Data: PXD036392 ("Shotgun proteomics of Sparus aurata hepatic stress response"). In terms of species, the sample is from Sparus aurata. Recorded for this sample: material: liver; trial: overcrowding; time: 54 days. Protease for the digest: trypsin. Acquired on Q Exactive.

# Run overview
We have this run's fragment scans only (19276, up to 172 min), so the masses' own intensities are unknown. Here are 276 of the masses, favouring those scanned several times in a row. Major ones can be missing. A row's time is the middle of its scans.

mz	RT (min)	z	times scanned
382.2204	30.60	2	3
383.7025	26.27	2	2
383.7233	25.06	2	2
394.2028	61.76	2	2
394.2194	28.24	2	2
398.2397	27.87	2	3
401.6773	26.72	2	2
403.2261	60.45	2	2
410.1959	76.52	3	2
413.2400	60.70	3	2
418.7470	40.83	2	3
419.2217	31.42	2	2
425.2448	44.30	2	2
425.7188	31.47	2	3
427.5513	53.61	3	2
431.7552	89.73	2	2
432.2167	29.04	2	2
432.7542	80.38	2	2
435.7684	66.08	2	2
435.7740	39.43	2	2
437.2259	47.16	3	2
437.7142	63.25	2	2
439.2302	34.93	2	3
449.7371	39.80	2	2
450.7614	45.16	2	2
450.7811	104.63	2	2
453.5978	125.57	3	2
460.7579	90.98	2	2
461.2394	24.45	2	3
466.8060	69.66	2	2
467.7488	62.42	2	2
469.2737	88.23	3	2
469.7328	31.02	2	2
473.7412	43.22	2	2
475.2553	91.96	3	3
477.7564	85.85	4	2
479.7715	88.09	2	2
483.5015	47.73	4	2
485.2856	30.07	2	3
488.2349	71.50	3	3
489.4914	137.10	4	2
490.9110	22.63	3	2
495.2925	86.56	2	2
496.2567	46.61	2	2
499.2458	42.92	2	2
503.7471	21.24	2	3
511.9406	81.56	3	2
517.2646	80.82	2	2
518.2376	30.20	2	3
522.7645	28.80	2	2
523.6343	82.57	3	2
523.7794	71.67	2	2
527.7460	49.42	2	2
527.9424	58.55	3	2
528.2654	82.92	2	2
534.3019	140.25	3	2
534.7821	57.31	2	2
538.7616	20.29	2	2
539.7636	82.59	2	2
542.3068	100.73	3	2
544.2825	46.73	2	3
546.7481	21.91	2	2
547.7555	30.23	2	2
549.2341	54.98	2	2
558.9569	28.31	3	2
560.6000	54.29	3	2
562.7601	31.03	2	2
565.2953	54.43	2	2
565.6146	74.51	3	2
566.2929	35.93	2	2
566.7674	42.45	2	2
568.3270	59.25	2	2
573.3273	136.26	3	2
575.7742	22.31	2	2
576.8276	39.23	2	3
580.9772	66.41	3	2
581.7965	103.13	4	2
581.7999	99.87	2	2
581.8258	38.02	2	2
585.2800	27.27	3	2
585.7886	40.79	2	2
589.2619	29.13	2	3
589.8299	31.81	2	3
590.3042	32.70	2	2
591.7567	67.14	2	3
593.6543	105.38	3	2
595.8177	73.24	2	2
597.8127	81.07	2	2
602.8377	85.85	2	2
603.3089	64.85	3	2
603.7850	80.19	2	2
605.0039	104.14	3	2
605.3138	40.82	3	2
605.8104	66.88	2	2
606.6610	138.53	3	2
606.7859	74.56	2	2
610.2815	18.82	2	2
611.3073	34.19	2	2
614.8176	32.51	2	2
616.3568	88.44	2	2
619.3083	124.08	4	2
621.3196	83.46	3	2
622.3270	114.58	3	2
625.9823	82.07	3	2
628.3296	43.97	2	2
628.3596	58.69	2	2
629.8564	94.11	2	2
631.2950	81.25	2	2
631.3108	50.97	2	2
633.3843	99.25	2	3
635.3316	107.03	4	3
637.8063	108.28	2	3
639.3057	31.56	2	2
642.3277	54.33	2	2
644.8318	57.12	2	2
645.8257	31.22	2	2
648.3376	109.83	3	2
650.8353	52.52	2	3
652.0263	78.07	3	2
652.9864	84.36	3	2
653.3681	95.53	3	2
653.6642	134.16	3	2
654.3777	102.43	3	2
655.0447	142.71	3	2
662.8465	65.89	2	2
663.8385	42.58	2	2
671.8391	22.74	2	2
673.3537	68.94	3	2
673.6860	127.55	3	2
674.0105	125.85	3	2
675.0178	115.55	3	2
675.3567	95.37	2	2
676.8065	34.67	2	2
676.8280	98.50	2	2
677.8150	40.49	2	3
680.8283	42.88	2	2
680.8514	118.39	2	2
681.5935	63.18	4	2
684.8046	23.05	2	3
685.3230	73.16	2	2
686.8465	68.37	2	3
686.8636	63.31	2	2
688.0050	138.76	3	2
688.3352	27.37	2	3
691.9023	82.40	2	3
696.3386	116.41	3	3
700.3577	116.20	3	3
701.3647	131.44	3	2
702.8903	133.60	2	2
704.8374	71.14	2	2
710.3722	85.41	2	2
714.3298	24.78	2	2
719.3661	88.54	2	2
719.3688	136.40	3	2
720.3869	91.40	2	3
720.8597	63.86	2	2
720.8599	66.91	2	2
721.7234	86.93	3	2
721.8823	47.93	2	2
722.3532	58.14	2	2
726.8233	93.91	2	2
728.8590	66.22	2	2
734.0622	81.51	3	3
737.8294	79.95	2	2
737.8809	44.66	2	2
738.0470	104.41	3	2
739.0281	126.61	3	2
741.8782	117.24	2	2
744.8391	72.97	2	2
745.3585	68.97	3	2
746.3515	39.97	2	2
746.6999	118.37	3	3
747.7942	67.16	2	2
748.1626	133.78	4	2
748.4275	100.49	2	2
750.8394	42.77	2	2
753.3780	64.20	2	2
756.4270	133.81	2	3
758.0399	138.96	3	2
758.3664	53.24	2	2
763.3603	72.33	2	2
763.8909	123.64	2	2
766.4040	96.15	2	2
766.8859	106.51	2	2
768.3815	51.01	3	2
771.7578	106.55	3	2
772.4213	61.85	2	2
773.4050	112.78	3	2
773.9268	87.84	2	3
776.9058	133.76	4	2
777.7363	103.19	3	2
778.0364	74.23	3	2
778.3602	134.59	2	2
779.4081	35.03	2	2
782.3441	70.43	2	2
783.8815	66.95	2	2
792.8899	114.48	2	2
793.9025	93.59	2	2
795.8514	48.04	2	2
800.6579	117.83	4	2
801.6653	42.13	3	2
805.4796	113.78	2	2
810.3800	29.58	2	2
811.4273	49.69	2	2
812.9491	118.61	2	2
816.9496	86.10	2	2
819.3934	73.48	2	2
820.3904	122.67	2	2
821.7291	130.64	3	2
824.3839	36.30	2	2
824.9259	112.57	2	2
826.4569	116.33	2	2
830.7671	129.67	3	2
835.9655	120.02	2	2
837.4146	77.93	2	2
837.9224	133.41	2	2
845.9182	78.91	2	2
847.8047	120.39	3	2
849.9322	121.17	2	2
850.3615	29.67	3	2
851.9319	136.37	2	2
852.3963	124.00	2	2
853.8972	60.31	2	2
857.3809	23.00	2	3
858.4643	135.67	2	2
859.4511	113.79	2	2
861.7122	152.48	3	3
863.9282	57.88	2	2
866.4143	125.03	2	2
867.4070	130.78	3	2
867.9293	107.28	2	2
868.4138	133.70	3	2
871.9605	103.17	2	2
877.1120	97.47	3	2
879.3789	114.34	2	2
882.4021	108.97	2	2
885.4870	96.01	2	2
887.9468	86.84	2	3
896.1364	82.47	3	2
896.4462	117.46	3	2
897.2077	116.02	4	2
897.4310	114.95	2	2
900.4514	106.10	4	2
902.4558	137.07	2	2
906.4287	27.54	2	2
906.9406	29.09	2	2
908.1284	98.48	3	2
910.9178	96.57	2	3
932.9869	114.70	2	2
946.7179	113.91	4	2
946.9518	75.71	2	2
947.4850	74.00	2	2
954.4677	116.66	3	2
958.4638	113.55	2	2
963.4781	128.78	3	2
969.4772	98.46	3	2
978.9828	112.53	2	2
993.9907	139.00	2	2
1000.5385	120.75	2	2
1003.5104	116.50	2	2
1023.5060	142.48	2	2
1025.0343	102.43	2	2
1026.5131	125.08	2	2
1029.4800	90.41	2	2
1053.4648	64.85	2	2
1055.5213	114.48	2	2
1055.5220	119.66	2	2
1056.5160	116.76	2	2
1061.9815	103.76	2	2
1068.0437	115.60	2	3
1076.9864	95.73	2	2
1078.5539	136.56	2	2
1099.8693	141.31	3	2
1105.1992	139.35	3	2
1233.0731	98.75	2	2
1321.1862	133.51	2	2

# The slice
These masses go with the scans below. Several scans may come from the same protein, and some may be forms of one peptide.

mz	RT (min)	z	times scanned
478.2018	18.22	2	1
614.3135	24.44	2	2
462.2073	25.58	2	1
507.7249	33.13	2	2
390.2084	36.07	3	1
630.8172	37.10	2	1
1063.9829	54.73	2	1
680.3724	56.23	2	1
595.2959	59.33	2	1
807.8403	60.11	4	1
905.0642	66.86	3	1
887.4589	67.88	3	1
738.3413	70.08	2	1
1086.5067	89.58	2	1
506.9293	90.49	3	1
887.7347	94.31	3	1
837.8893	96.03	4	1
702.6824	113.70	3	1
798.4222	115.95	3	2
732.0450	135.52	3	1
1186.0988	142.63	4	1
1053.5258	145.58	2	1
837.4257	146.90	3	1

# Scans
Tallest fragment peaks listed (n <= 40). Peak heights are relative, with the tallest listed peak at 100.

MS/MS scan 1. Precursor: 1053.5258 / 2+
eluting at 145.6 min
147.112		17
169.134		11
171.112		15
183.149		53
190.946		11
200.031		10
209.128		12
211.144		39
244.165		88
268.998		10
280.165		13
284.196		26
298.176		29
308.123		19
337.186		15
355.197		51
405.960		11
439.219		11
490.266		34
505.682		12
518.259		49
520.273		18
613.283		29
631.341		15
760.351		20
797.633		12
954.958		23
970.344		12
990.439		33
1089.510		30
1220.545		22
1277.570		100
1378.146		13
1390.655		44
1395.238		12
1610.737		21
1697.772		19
Fragment ions: 147.112 -> y1, 280.165 -> int. PLS-H2O, 298.176 -> int. PLS, 308.123 -> int. SGY, 355.197 -> int. PLSG, 439.219 -> y3, 518.259 -> int. PLSGY, 613.283 -> y5, 631.341 -> int. PLSGYI, 760.351 -> y6, 990.439 -> y8, 1089.510 -> y9, 1220.545 -> y10, 1277.570 -> y11, 1390.655 -> y12, 1610.737 -> y14, 1697.772 -> y15
Rank 1: VVPLSGYIGMVETFSSYEK 99%
Source protein: Si:ch211-93g23.2 (LOC115576828, A0A671Y8Z8)

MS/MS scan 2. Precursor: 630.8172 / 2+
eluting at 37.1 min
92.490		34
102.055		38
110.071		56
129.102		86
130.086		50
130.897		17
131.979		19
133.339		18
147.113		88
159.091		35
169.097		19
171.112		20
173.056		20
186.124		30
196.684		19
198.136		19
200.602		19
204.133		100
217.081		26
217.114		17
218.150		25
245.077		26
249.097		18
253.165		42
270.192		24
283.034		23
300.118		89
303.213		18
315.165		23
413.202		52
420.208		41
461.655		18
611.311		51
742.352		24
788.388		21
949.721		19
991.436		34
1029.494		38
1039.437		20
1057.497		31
Fragment ions: 102.055 -> imm E, 129.102 -> y1-H2O, 130.086 -> y1-NH3, 147.113 -> y1, 186.124 -> y2-H2O, 204.133 -> y2, 253.165 -> b2-NH3, 270.192 -> b2, 315.165 -> y3-H2O, 420.208 -> y4, 611.311 -> b5, 742.352 -> b6, 991.436 -> y9, 1029.494 -> a9, 1057.497 -> b9
Rank 1: LRPEDMVSEGK 99%
Source protein: Calpastatin (cast, A0A671UB59)

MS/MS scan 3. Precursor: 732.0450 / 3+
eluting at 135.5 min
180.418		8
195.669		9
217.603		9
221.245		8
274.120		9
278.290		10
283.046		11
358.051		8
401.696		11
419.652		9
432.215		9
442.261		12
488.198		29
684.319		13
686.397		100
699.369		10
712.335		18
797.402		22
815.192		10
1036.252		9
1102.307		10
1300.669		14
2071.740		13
Fragment ions: 488.198 -> b5, 684.319 -> b7, 686.397 -> y6, 699.369 -> y13++, 797.402 -> b8, 1300.669 -> y12
Rank 1: PSSTDPVIPPITMGDPPIGFR 90%
Source protein: Pyruvate carboxylase (PC, A0A671YZ76)

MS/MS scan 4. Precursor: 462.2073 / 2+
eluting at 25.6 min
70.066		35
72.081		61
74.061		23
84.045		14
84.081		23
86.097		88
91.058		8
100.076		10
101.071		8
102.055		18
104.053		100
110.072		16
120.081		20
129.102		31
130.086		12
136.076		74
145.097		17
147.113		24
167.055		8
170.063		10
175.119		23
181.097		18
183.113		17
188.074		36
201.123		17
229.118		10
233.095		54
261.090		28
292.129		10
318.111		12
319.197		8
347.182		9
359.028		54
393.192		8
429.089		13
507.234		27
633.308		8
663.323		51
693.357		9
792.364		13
Fragment ions: 72.081 -> imm V, 84.045 -> imm E-H2O, 102.055 -> imm E, 104.053 -> imm M, 175.119 -> y1, 233.095 -> a2, 261.090 -> b2, 318.111 -> b3, 393.192 -> y3, 507.234 -> y4, 663.323 -> y6, 792.364 -> y7
Rank 1: MEGVNSMR 99%
Source protein: Aldehyde dehydrogenase (aldh3a2b, A0A671W9Z7)

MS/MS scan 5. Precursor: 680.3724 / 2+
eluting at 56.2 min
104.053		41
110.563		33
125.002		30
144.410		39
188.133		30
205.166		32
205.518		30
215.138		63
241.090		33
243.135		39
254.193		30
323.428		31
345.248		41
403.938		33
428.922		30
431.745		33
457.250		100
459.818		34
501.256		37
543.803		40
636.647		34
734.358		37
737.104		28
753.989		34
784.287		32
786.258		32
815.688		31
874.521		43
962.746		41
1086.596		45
Fragment ions: 345.248 -> y3, 543.803 -> y10++, 874.521 -> y8, 1086.596 -> y10
Rank 1: VSSPDTEVTVVVK 90%
Source protein: Si:ch211-93g23.2 (LOC115576828, A0A671Y8Z8)

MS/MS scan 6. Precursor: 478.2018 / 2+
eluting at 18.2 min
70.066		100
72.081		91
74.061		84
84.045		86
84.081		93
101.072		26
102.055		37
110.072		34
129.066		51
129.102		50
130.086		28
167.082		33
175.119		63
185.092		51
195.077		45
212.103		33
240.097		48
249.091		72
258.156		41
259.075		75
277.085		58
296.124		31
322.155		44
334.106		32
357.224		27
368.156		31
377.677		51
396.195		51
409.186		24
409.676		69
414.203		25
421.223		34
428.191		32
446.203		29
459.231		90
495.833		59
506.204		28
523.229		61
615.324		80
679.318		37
Fragment ions: 72.081 -> imm V, 84.045 -> imm E-H2O, 102.055 -> imm E, 175.119 -> y1, 249.091 -> a2, 258.156 -> y2-CH4SO, 259.075 -> b2-H2O, 277.085 -> b2, 322.155 -> y2, 334.106 -> b3, 409.186 -> y3, 446.203 -> prec-CH4SO++, 459.231 -> y4-CH4SO, 506.204 -> y4-NH3, 523.229 -> y4, 615.324 -> y6-CH4SO, 679.318 -> y6
Rank 1: M(+15.99)EGVNSM(+15.99)R 99%
Source protein: Aldehyde dehydrogenase (aldh3a2b, A0A671W9Z7)

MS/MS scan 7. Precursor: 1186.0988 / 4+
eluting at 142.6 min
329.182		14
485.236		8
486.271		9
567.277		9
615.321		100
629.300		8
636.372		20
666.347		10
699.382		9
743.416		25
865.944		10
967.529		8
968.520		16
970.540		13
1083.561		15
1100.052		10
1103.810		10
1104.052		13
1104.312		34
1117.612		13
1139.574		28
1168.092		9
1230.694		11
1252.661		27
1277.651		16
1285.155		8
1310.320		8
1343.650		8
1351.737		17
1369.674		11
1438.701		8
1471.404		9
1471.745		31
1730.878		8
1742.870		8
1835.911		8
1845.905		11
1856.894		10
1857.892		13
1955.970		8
Fragment ions: 329.182 -> b3, 485.236 -> int. NQEL, 486.271 -> int. PFLQ, 615.321 -> y5, 699.382 -> int. PFLQNV, 743.416 -> y6, 865.944 -> y14++, 970.540 -> y8, 1104.052 -> y37++++, 1104.312 -> y37++++ M+1, 1117.612 -> y9, 1168.092 -> y19++, 1230.694 -> y10, 1471.745 -> y37+++, 1730.878 -> y14, 1845.905 -> y15, 1955.970 -> y33-NH3++
Rank 1: TNIPFLQNVLSN(+0.98)HQFLHSTVDTQFIDENQELFNLKPTQNR 45%; else TNIPFLQN(+0.98)VLSNHQFLHSTVDTQFIDENQELFNLKPTQNR 15%; else TNIPFLQNVLSNHQFLHSTVDTQFIDENQELFNLKPTQNR as its M+1 isotope 15%; else TNIPFLQNVLSNHQ(+0.98)FLHSTVDTQFIDENQELFNLKPTQNR 5%
Source protein: Pyruvate carboxylase (PC, A0A671YZ76), if the peptide is right

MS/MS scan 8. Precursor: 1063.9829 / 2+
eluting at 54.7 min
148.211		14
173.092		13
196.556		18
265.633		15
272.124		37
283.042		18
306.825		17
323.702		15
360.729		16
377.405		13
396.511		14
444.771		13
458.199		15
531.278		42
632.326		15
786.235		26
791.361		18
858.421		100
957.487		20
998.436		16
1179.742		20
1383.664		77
Fragment ions: 173.092 -> a2, 272.124 -> b3, 531.278 -> y5, 632.326 -> y6, 858.421 -> y8, 957.487 -> y9, 1383.664 -> y13
Rank 1: AEAVDEEPAEEVPETPASEK 90%
Source protein: Nucleolar protein 56 (NOP56, A0A671U415)

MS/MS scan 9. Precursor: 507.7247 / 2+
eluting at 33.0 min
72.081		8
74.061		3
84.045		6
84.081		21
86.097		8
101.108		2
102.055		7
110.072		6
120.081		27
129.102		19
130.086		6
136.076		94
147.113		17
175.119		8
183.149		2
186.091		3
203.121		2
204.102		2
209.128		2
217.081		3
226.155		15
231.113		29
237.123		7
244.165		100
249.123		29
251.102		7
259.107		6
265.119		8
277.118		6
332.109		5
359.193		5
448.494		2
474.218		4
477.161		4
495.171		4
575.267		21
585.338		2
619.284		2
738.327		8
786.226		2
Fragment ions: 74.061 -> imm T, 84.045 -> imm E-H2O, 84.081 -> imm K-NH3, 101.108 -> imm K, 102.055 -> a1, 120.081 -> imm F, 129.102 -> y1-H2O, 130.086 -> y1-NH3, 136.076 -> imm Y, 147.113 -> y1, 217.081 -> int. TD, 226.155 -> y2-H2O, 237.123 -> int. YT-CO, 244.165 -> y2, 249.123 -> a2, 259.107 -> b2-H2O, 265.119 -> int. YT, 277.118 -> b2, 332.109 -> int. TDD, 359.193 -> y3, 474.218 -> y4, 495.171 -> int. YTDD, 575.267 -> y5, 738.327 -> y6
Rank 1: EFYTDDPK 99%
Source protein: Aldehyde dehydrogenase (aldh3a2b, A0A671W9Z7)

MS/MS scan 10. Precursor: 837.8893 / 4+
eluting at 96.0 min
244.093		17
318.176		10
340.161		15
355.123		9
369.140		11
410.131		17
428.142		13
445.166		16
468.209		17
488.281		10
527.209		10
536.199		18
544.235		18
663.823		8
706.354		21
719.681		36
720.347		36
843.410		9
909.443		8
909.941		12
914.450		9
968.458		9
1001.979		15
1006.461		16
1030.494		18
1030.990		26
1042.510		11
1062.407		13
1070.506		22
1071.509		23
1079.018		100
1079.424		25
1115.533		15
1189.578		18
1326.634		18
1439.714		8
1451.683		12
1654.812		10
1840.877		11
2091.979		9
Fragment ions: 244.093 -> int. EN, 318.176 -> y3, 340.161 -> int. PGGQ, 428.142 -> b5-NH3, 445.166 -> b5, 488.281 -> y5, 527.209 -> b6-NH3, 536.199 -> int. YENE, 544.235 -> b6, 663.823 -> y12++, 706.354 -> y7, 719.681 -> y20+++, 843.410 -> y8, 909.443 -> y16++, 909.941 -> y16++ M+1, 914.450 -> y9, 1001.979 -> y18++, 1030.494 -> y19++, 1030.990 -> y19++ M+1, 1042.510 -> y10, 1062.407 -> b10-NH3, 1070.506 -> y20-NH3++, 1079.018 -> y20++, 1079.424 -> b10, 1189.578 -> y11, 1326.634 -> y12, 1439.714 -> y13, 1654.812 -> y15
Rank 1: SGNADVYENEIPGGQYTNLHFQAHSMGLGNK 99%
Source protein: Pyruvate carboxylase (PC, A0A671YZ76)

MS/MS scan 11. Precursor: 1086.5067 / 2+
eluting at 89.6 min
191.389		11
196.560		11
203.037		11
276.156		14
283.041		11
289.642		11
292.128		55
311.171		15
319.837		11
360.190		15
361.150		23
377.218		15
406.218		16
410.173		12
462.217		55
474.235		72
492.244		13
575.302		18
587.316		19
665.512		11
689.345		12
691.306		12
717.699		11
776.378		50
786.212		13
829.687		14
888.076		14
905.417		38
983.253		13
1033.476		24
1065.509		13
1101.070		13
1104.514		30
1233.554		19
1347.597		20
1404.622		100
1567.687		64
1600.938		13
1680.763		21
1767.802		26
Fragment ions: 276.156 -> y2, 292.128 -> b3, 462.217 -> y4, 474.235 -> b5-H2O, 492.244 -> b5, 575.302 -> y5, 587.316 -> b6-H2O, 689.345 -> y6, 776.378 -> y7, 905.417 -> y8, 1033.476 -> y9, 1104.514 -> y10, 1233.554 -> y11, 1347.597 -> y12, 1404.622 -> y13, 1567.687 -> y14, 1680.763 -> y15, 1767.802 -> b17
Rank 1: AGYLSLYGNEAQESNLGEEK 99%
Source protein: Cytochrome P450 family 8 subfamily B member 1, tandem duplicate 3 (CYP8B1, A0A671Y8T3)

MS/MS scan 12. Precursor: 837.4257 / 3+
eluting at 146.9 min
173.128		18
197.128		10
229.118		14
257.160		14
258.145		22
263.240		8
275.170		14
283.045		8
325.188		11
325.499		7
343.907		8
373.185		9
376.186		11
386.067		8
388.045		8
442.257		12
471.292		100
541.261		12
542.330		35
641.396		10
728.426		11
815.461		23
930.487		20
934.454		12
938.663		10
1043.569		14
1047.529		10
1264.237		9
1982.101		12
Fragment ions: 197.128 -> int. PV, 229.118 -> int. LD, 257.160 -> y2-H2O, 258.145 -> y2-NH3, 275.170 -> y2, 325.188 -> int. PVQ, 376.186 -> int. LDF, 471.292 -> y4, 541.261 -> b6-H2O, 542.330 -> y5, 641.396 -> y6, 728.426 -> y7, 815.461 -> y8, 930.487 -> y9, 934.454 -> b9, 1043.569 -> y10, 1047.529 -> b10
Rank 1: IATSDALDFLSEGFLDSSVAPVQK 90%
Source protein: Calpastatin (cast, A0A671UB59)

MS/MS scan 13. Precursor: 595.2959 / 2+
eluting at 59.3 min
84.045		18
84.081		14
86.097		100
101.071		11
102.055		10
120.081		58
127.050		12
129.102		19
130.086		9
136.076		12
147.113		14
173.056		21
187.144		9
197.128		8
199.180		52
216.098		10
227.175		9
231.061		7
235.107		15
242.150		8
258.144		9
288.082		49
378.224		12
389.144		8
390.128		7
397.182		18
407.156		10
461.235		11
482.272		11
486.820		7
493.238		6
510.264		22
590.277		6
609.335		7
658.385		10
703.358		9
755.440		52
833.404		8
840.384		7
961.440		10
Fragment ions: 84.081 -> imm K-NH3, 86.097 -> imm L/I, 120.081 -> imm F, 129.102 -> y1-H2O, 130.086 -> y1-NH3, 147.113 -> y1, 173.056 -> b2, 231.061 -> int. DD, 288.082 -> b3, 378.224 -> y7++, 397.182 -> int. PANN, 510.264 -> int. PANNI, 609.335 -> int. PANNIV, 658.385 -> y6, 755.440 -> y7
Rank 1: GDDFPANNIVK 99%
Source protein: Translocon-associated protein subunit alpha (SSR1, A0A671XAV7)

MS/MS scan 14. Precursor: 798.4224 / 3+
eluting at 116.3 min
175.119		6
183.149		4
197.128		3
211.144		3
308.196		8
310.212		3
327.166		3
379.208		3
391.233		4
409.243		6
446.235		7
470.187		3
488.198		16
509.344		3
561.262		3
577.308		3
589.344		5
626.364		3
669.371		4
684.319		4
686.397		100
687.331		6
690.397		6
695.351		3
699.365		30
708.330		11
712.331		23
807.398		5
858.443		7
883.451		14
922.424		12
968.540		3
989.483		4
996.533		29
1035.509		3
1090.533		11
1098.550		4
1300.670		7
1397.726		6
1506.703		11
Relative to scan 3, the neutral mass is about 199.13 Da heavier. Recurring here: scan 3's y6, y12 and y13++. Shifted by that mass: that scan's b5 to 687.331 (b7 here), b7 to 883.451 (b9 here), b8 to 996.533 (b10 here).
Fragment ions: 175.119 -> y1, 183.149 -> int. IP-CO, 197.128 -> int. PV, 211.144 -> int. IP, 308.196 -> int. IPP, 310.212 -> int. PVI, 379.208 -> y3, 409.243 -> int. PPIT, 488.198 -> int. PSSTD, 589.344 -> y5, 669.371 -> y6-NH3, 686.397 -> y6, 687.331 -> b7, 699.365 -> y13++, 858.443 -> y8, 883.451 -> b9, 968.540 -> a10, 989.483 -> y9, 996.533 -> b10, 1090.533 -> y10, 1300.670 -> y12, 1397.726 -> y13
Rank 1: AKPSSTDPVIPPITMGDPPIGFR 99%
Source protein: Pyruvate carboxylase (PC, A0A671YZ76)
Probably co-isolated: QAPQTIHLPTGDTLDVFDAAER (3+, m/z 799.07): 446.235 -> y4, 561.262 -> y5, 708.330 -> y6, 807.398 -> y7, 922.424 -> y8, 1035.509 -> y9, 1506.703 -> y14

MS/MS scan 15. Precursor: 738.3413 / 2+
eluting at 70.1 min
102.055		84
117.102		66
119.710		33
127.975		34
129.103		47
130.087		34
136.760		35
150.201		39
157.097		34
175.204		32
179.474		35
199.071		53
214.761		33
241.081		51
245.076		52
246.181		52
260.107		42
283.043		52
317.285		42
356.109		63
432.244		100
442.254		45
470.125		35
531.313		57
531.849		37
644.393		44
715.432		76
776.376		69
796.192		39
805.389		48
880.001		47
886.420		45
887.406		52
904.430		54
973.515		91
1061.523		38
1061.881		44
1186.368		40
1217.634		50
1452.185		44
Fragment ions: 102.055 -> a1, 129.103 -> y1-H2O, 130.087 -> y1-NH3, 245.076 -> b2, 246.181 -> y2, 356.109 -> b3-H2O, 432.244 -> y4, 531.313 -> y5, 644.393 -> y6, 715.432 -> y7, 973.515 -> y9
Rank 1: EDEEEEALVGEVK 99%
Source protein: Translocon-associated protein subunit alpha (SSR1, A0A671XAV7)

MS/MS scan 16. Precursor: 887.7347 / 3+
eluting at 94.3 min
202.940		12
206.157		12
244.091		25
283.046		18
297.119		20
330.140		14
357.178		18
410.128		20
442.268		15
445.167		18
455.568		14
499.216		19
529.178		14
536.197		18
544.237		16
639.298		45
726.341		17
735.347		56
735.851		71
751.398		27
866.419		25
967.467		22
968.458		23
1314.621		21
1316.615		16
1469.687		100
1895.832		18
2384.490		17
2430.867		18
Compared with scan 10, this peptide measures about 687.35 Da lighter. The peaks in common include scan 10's b5 and b6. Shifted by that mass, divided by the ion's charge: that scan's y12 to 639.298 (y5 here), y15 to 967.467 (y8 here), y20++ to 735.347 (y13++ here).
Fragment ions: 244.091 -> int. EN, 330.140 -> b4, 357.178 -> int. NEI, 445.167 -> b5, 536.197 -> int. YENE, 544.237 -> b6, 639.298 -> y5, 726.341 -> y13-H2O++, 735.347 -> y13++, 735.851 -> y13++ M+1, 866.419 -> y7, 967.467 -> y8, 1469.687 -> y13
Rank 1: SGNADVYENEIPGGQYTNLHFQAH 90%
Source protein: Pyruvate carboxylase (PC, A0A671YZ76)

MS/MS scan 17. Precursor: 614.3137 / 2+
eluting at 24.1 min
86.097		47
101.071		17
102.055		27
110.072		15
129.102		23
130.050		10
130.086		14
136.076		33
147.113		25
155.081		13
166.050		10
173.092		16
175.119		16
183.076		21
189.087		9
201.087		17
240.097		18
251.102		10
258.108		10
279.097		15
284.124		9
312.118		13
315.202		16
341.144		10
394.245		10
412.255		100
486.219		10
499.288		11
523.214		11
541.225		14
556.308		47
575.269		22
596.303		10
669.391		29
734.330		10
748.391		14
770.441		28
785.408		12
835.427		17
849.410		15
Fragment ions: 86.097 -> imm L/I, 101.071 -> imm Q, 102.055 -> a1, 129.102 -> y1-H2O, 130.086 -> y1-NH3, 147.113 -> y1, 173.092 -> a2, 183.076 -> b2-H2O, 201.087 -> b2, 240.097 -> int. EQ-H2O, 258.108 -> int. EQ, 312.118 -> b3-H2O, 315.202 -> y3, 394.245 -> y4-H2O, 412.255 -> y4, 499.288 -> y5, 541.225 -> b5-H2O, 556.308 -> y6, 669.391 -> y7, 770.441 -> y8
Rank 1: EAEQTLGSPPAK 99%
Source protein: Propionate--CoA ligase (ACSS2, A0A671Z0X7)

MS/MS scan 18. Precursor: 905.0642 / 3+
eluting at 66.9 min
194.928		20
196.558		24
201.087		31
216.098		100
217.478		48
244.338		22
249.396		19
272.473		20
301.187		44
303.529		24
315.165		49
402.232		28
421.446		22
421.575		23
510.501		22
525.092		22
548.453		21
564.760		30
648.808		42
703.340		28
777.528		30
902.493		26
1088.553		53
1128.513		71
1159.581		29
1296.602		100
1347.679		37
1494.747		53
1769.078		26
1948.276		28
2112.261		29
Fragment ions: 301.187 -> y3, 402.232 -> y4, 564.760 -> y11++, 648.808 -> y13++, 1128.513 -> y11, 1296.602 -> y13
Rank 1: QAAEEMEVEAEEAPAPENGAEETPGK 60%
Source protein: Nucleolar protein 56 (NOP56, A0A671U415), if the peptide is right
Probably co-isolated: SQVFSTAADGQTQVEIK (2+, m/z 904.96): 216.098 -> b2, 315.165 -> b3, 902.493 -> y8, 1088.553 -> y10, 1347.679 -> y13, 1494.747 -> y14

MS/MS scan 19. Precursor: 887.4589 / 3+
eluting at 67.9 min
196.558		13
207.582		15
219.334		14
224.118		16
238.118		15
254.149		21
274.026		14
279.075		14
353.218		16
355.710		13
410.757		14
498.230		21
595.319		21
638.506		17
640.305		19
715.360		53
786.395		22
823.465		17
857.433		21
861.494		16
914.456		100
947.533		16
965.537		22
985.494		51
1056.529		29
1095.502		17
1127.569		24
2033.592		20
Fragment ions: 254.149 -> b3-H2O, 353.218 -> b4-H2O, 715.360 -> y7, 786.395 -> y8, 823.465 -> b10, 857.433 -> y9, 914.456 -> y10, 947.533 -> b12-H2O, 965.537 -> b12, 985.494 -> y11, 1056.529 -> y12, 1127.569 -> y13
Rank 1: LASVPAGGAVAAPSAAGGGAAAAGAAPAAAEEK 90%
Source protein: Large ribosomal subunit protein P2 (RPLP2, A0A671YV01)

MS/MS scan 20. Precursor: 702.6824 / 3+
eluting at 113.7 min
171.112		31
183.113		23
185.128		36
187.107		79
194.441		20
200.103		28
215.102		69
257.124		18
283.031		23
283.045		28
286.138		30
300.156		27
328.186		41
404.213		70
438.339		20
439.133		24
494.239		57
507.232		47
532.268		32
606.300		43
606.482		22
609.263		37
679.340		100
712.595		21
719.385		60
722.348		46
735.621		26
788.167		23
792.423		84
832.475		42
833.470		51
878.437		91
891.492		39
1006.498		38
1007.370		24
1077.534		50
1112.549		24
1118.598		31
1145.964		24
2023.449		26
Fragment ions: 171.112 -> b2, 257.124 -> int. QAG, 404.213 -> y4, 532.268 -> y5, 679.340 -> y6, 792.423 -> y7, 891.492 -> y8
Rank 1: GIQEGTVESDAQVLFQAGEK 90%
Source protein: Annexin (ANXA5, A0A671YXJ0)

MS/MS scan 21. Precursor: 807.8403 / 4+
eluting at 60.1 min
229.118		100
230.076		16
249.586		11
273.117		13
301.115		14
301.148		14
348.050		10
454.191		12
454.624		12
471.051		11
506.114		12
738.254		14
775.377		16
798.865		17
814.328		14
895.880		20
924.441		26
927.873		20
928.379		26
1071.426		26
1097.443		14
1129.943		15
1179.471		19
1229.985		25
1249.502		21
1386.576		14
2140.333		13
Fragment ions: 229.118 -> b2, 230.076 -> int. ND, 301.115 -> int. GGDA, 301.148 -> int. AQT, 895.880 -> y14-CH4SO++, 927.873 -> y14++, 928.379 -> y14++ M+1, 1071.426 -> y17++, 1179.471 -> y19++, 1229.985 -> y20++, 1249.502 -> y9, 1386.576 -> y10
Rank 1: VEIGGDAQTTDGTEPSHM(+15.99)HYENDENYFR 90%
Source protein: Galactocerebrosidase (GALC, A0A671XEL4)

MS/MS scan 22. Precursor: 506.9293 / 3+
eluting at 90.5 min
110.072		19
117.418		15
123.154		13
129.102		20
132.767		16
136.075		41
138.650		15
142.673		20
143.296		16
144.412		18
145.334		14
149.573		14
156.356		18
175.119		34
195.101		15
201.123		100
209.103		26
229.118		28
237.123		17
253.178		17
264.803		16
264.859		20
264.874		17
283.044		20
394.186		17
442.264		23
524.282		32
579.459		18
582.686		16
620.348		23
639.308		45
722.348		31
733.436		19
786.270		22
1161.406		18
Fragment ions: 110.072 -> imm H, 175.119 -> y1, 209.103 -> b2, 394.186 -> b4, 524.282 -> y4, 620.348 -> b6, 639.308 -> y5, 722.348 -> y6-CH4SO, 733.436 -> b7
Rank 1: AHQGLLLM(+15.99)DTTFR 99%
Source protein: Pyruvate carboxylase (PC, A0A671YZ76)

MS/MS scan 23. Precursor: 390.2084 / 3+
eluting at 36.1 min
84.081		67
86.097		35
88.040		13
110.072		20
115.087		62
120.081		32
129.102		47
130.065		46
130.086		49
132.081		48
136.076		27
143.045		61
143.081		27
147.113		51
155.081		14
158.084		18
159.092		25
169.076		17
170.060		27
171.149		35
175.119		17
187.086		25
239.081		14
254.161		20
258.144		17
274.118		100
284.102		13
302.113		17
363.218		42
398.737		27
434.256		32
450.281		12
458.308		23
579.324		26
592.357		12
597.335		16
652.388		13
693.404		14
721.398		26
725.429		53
Fragment ions: 84.081 -> imm K-NH3, 88.040 -> a1, 129.102 -> y1-H2O, 130.086 -> y1-NH3, 147.113 -> y1, 159.092 -> imm W, 258.144 -> y2-H2O, 274.118 -> a2, 284.102 -> b2-H2O, 302.113 -> b2, 363.218 -> y6++, 398.737 -> y7++, 434.256 -> y8++, 450.281 -> int. PRPV, 579.324 -> int. PRPVE, 725.429 -> y6
Rank 1: DWAAPRPVEK 90%
Source protein: Aldehyde dehydrogenase (aldh3a2b, A0A671W9Z7)

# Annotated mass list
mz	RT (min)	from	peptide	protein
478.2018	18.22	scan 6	M(+15.99)EGVNSM(+15.99)R	aldh3a2b
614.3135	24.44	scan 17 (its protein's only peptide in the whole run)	EAEQTLGSPPAK	ACSS2 (rests on one peptide)
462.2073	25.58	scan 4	MEGVNSMR	aldh3a2b
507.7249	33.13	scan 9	EFYTDDPK	aldh3a2b
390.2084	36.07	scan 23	DWAAPRPVEK	aldh3a2b
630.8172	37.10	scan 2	LRPEDMVSEGK	cast
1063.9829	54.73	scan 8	AEAVDEEPAEEVPETPASEK	NOP56
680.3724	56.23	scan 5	VSSPDTEVTVVVK	Si:ch211-93g23.2 (A0A671Y8Z8)
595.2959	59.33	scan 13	GDDFPANNIVK	SSR1
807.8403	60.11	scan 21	VEIGGDAQTTDGTEPSHM(+15.99)HYENDENYFR	GALC
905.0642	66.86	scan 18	QAAEEMEVEAEEAPAPENGAEETPGK (uncertain)	NOP56, if the peptide is right
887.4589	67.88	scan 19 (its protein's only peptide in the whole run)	LASVPAGGAVAAPSAAGGGAAAAGAAPAAAEEK	RPLP2 (rests on one peptide)
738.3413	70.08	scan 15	EDEEEEALVGEVK	SSR1
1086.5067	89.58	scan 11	AGYLSLYGNEAQESNLGEEK	CYP8B1
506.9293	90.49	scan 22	AHQGLLLM(+15.99)DTTFR	Pyruvate carboxylase (A0A671YZ76)
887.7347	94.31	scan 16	SGNADVYENEIPGGQYTNLHFQAH	Pyruvate carboxylase (A0A671YZ76)
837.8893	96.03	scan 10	SGNADVYENEIPGGQYTNLHFQAHSMGLGNK	Pyruvate carboxylase (A0A671YZ76)
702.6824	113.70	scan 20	GIQEGTVESDAQVLFQAGEK	ANXA5
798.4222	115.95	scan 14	AKPSSTDPVIPPITMGDPPIGFR	Pyruvate carboxylase (A0A671YZ76)
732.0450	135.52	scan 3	PSSTDPVIPPITMGDPPIGFR	Pyruvate carboxylase (A0A671YZ76)
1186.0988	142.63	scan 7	TNIPFLQNVLSN(+0.98)HQFLHSTVDTQFIDENQELFNLKPTQNR (only a guess)	Pyruvate carboxylase (A0A671YZ76), if the peptide is right
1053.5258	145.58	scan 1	VVPLSGYIGMVETFSSYEK	Si:ch211-93g23.2 (A0A671Y8Z8)
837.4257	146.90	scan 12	IATSDALDFLSEGFLDSSVAPVQK	cast

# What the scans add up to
- Scans 1 and 5: 2 peptides of Si:ch211-93g23.2 (LOC115576828, A0A671Y8Z8). These scans cover residues 205-223 and 249-261 of its 270 residues.
- Scans 2 and 12: 2 peptides of Calpastatin (cast, A0A671UB59). These scans cover residues 406-416 and 455-478 of its 1064 residues.
- Scans 3, 10, 14, 16 and 22: 5 peptides of Pyruvate carboxylase (PC, A0A671YZ76). These scans cover residues 527-549, 566-578 and 863-893 of its 1186 residues. Scan 7 may belong here too.
- Scans 4, 6, 9 and 23: 3 peptides of Aldehyde dehydrogenase (aldh3a2b, A0A671W9Z7). These scans cover residues 80-89, 270-277 and 435-442 of its 507 residues.
- Scans 13 and 15: 2 peptides of Translocon-associated protein subunit alpha (SSR1, A0A671XAV7). These scans cover residues 82-94 and 108-118 of its 302 residues.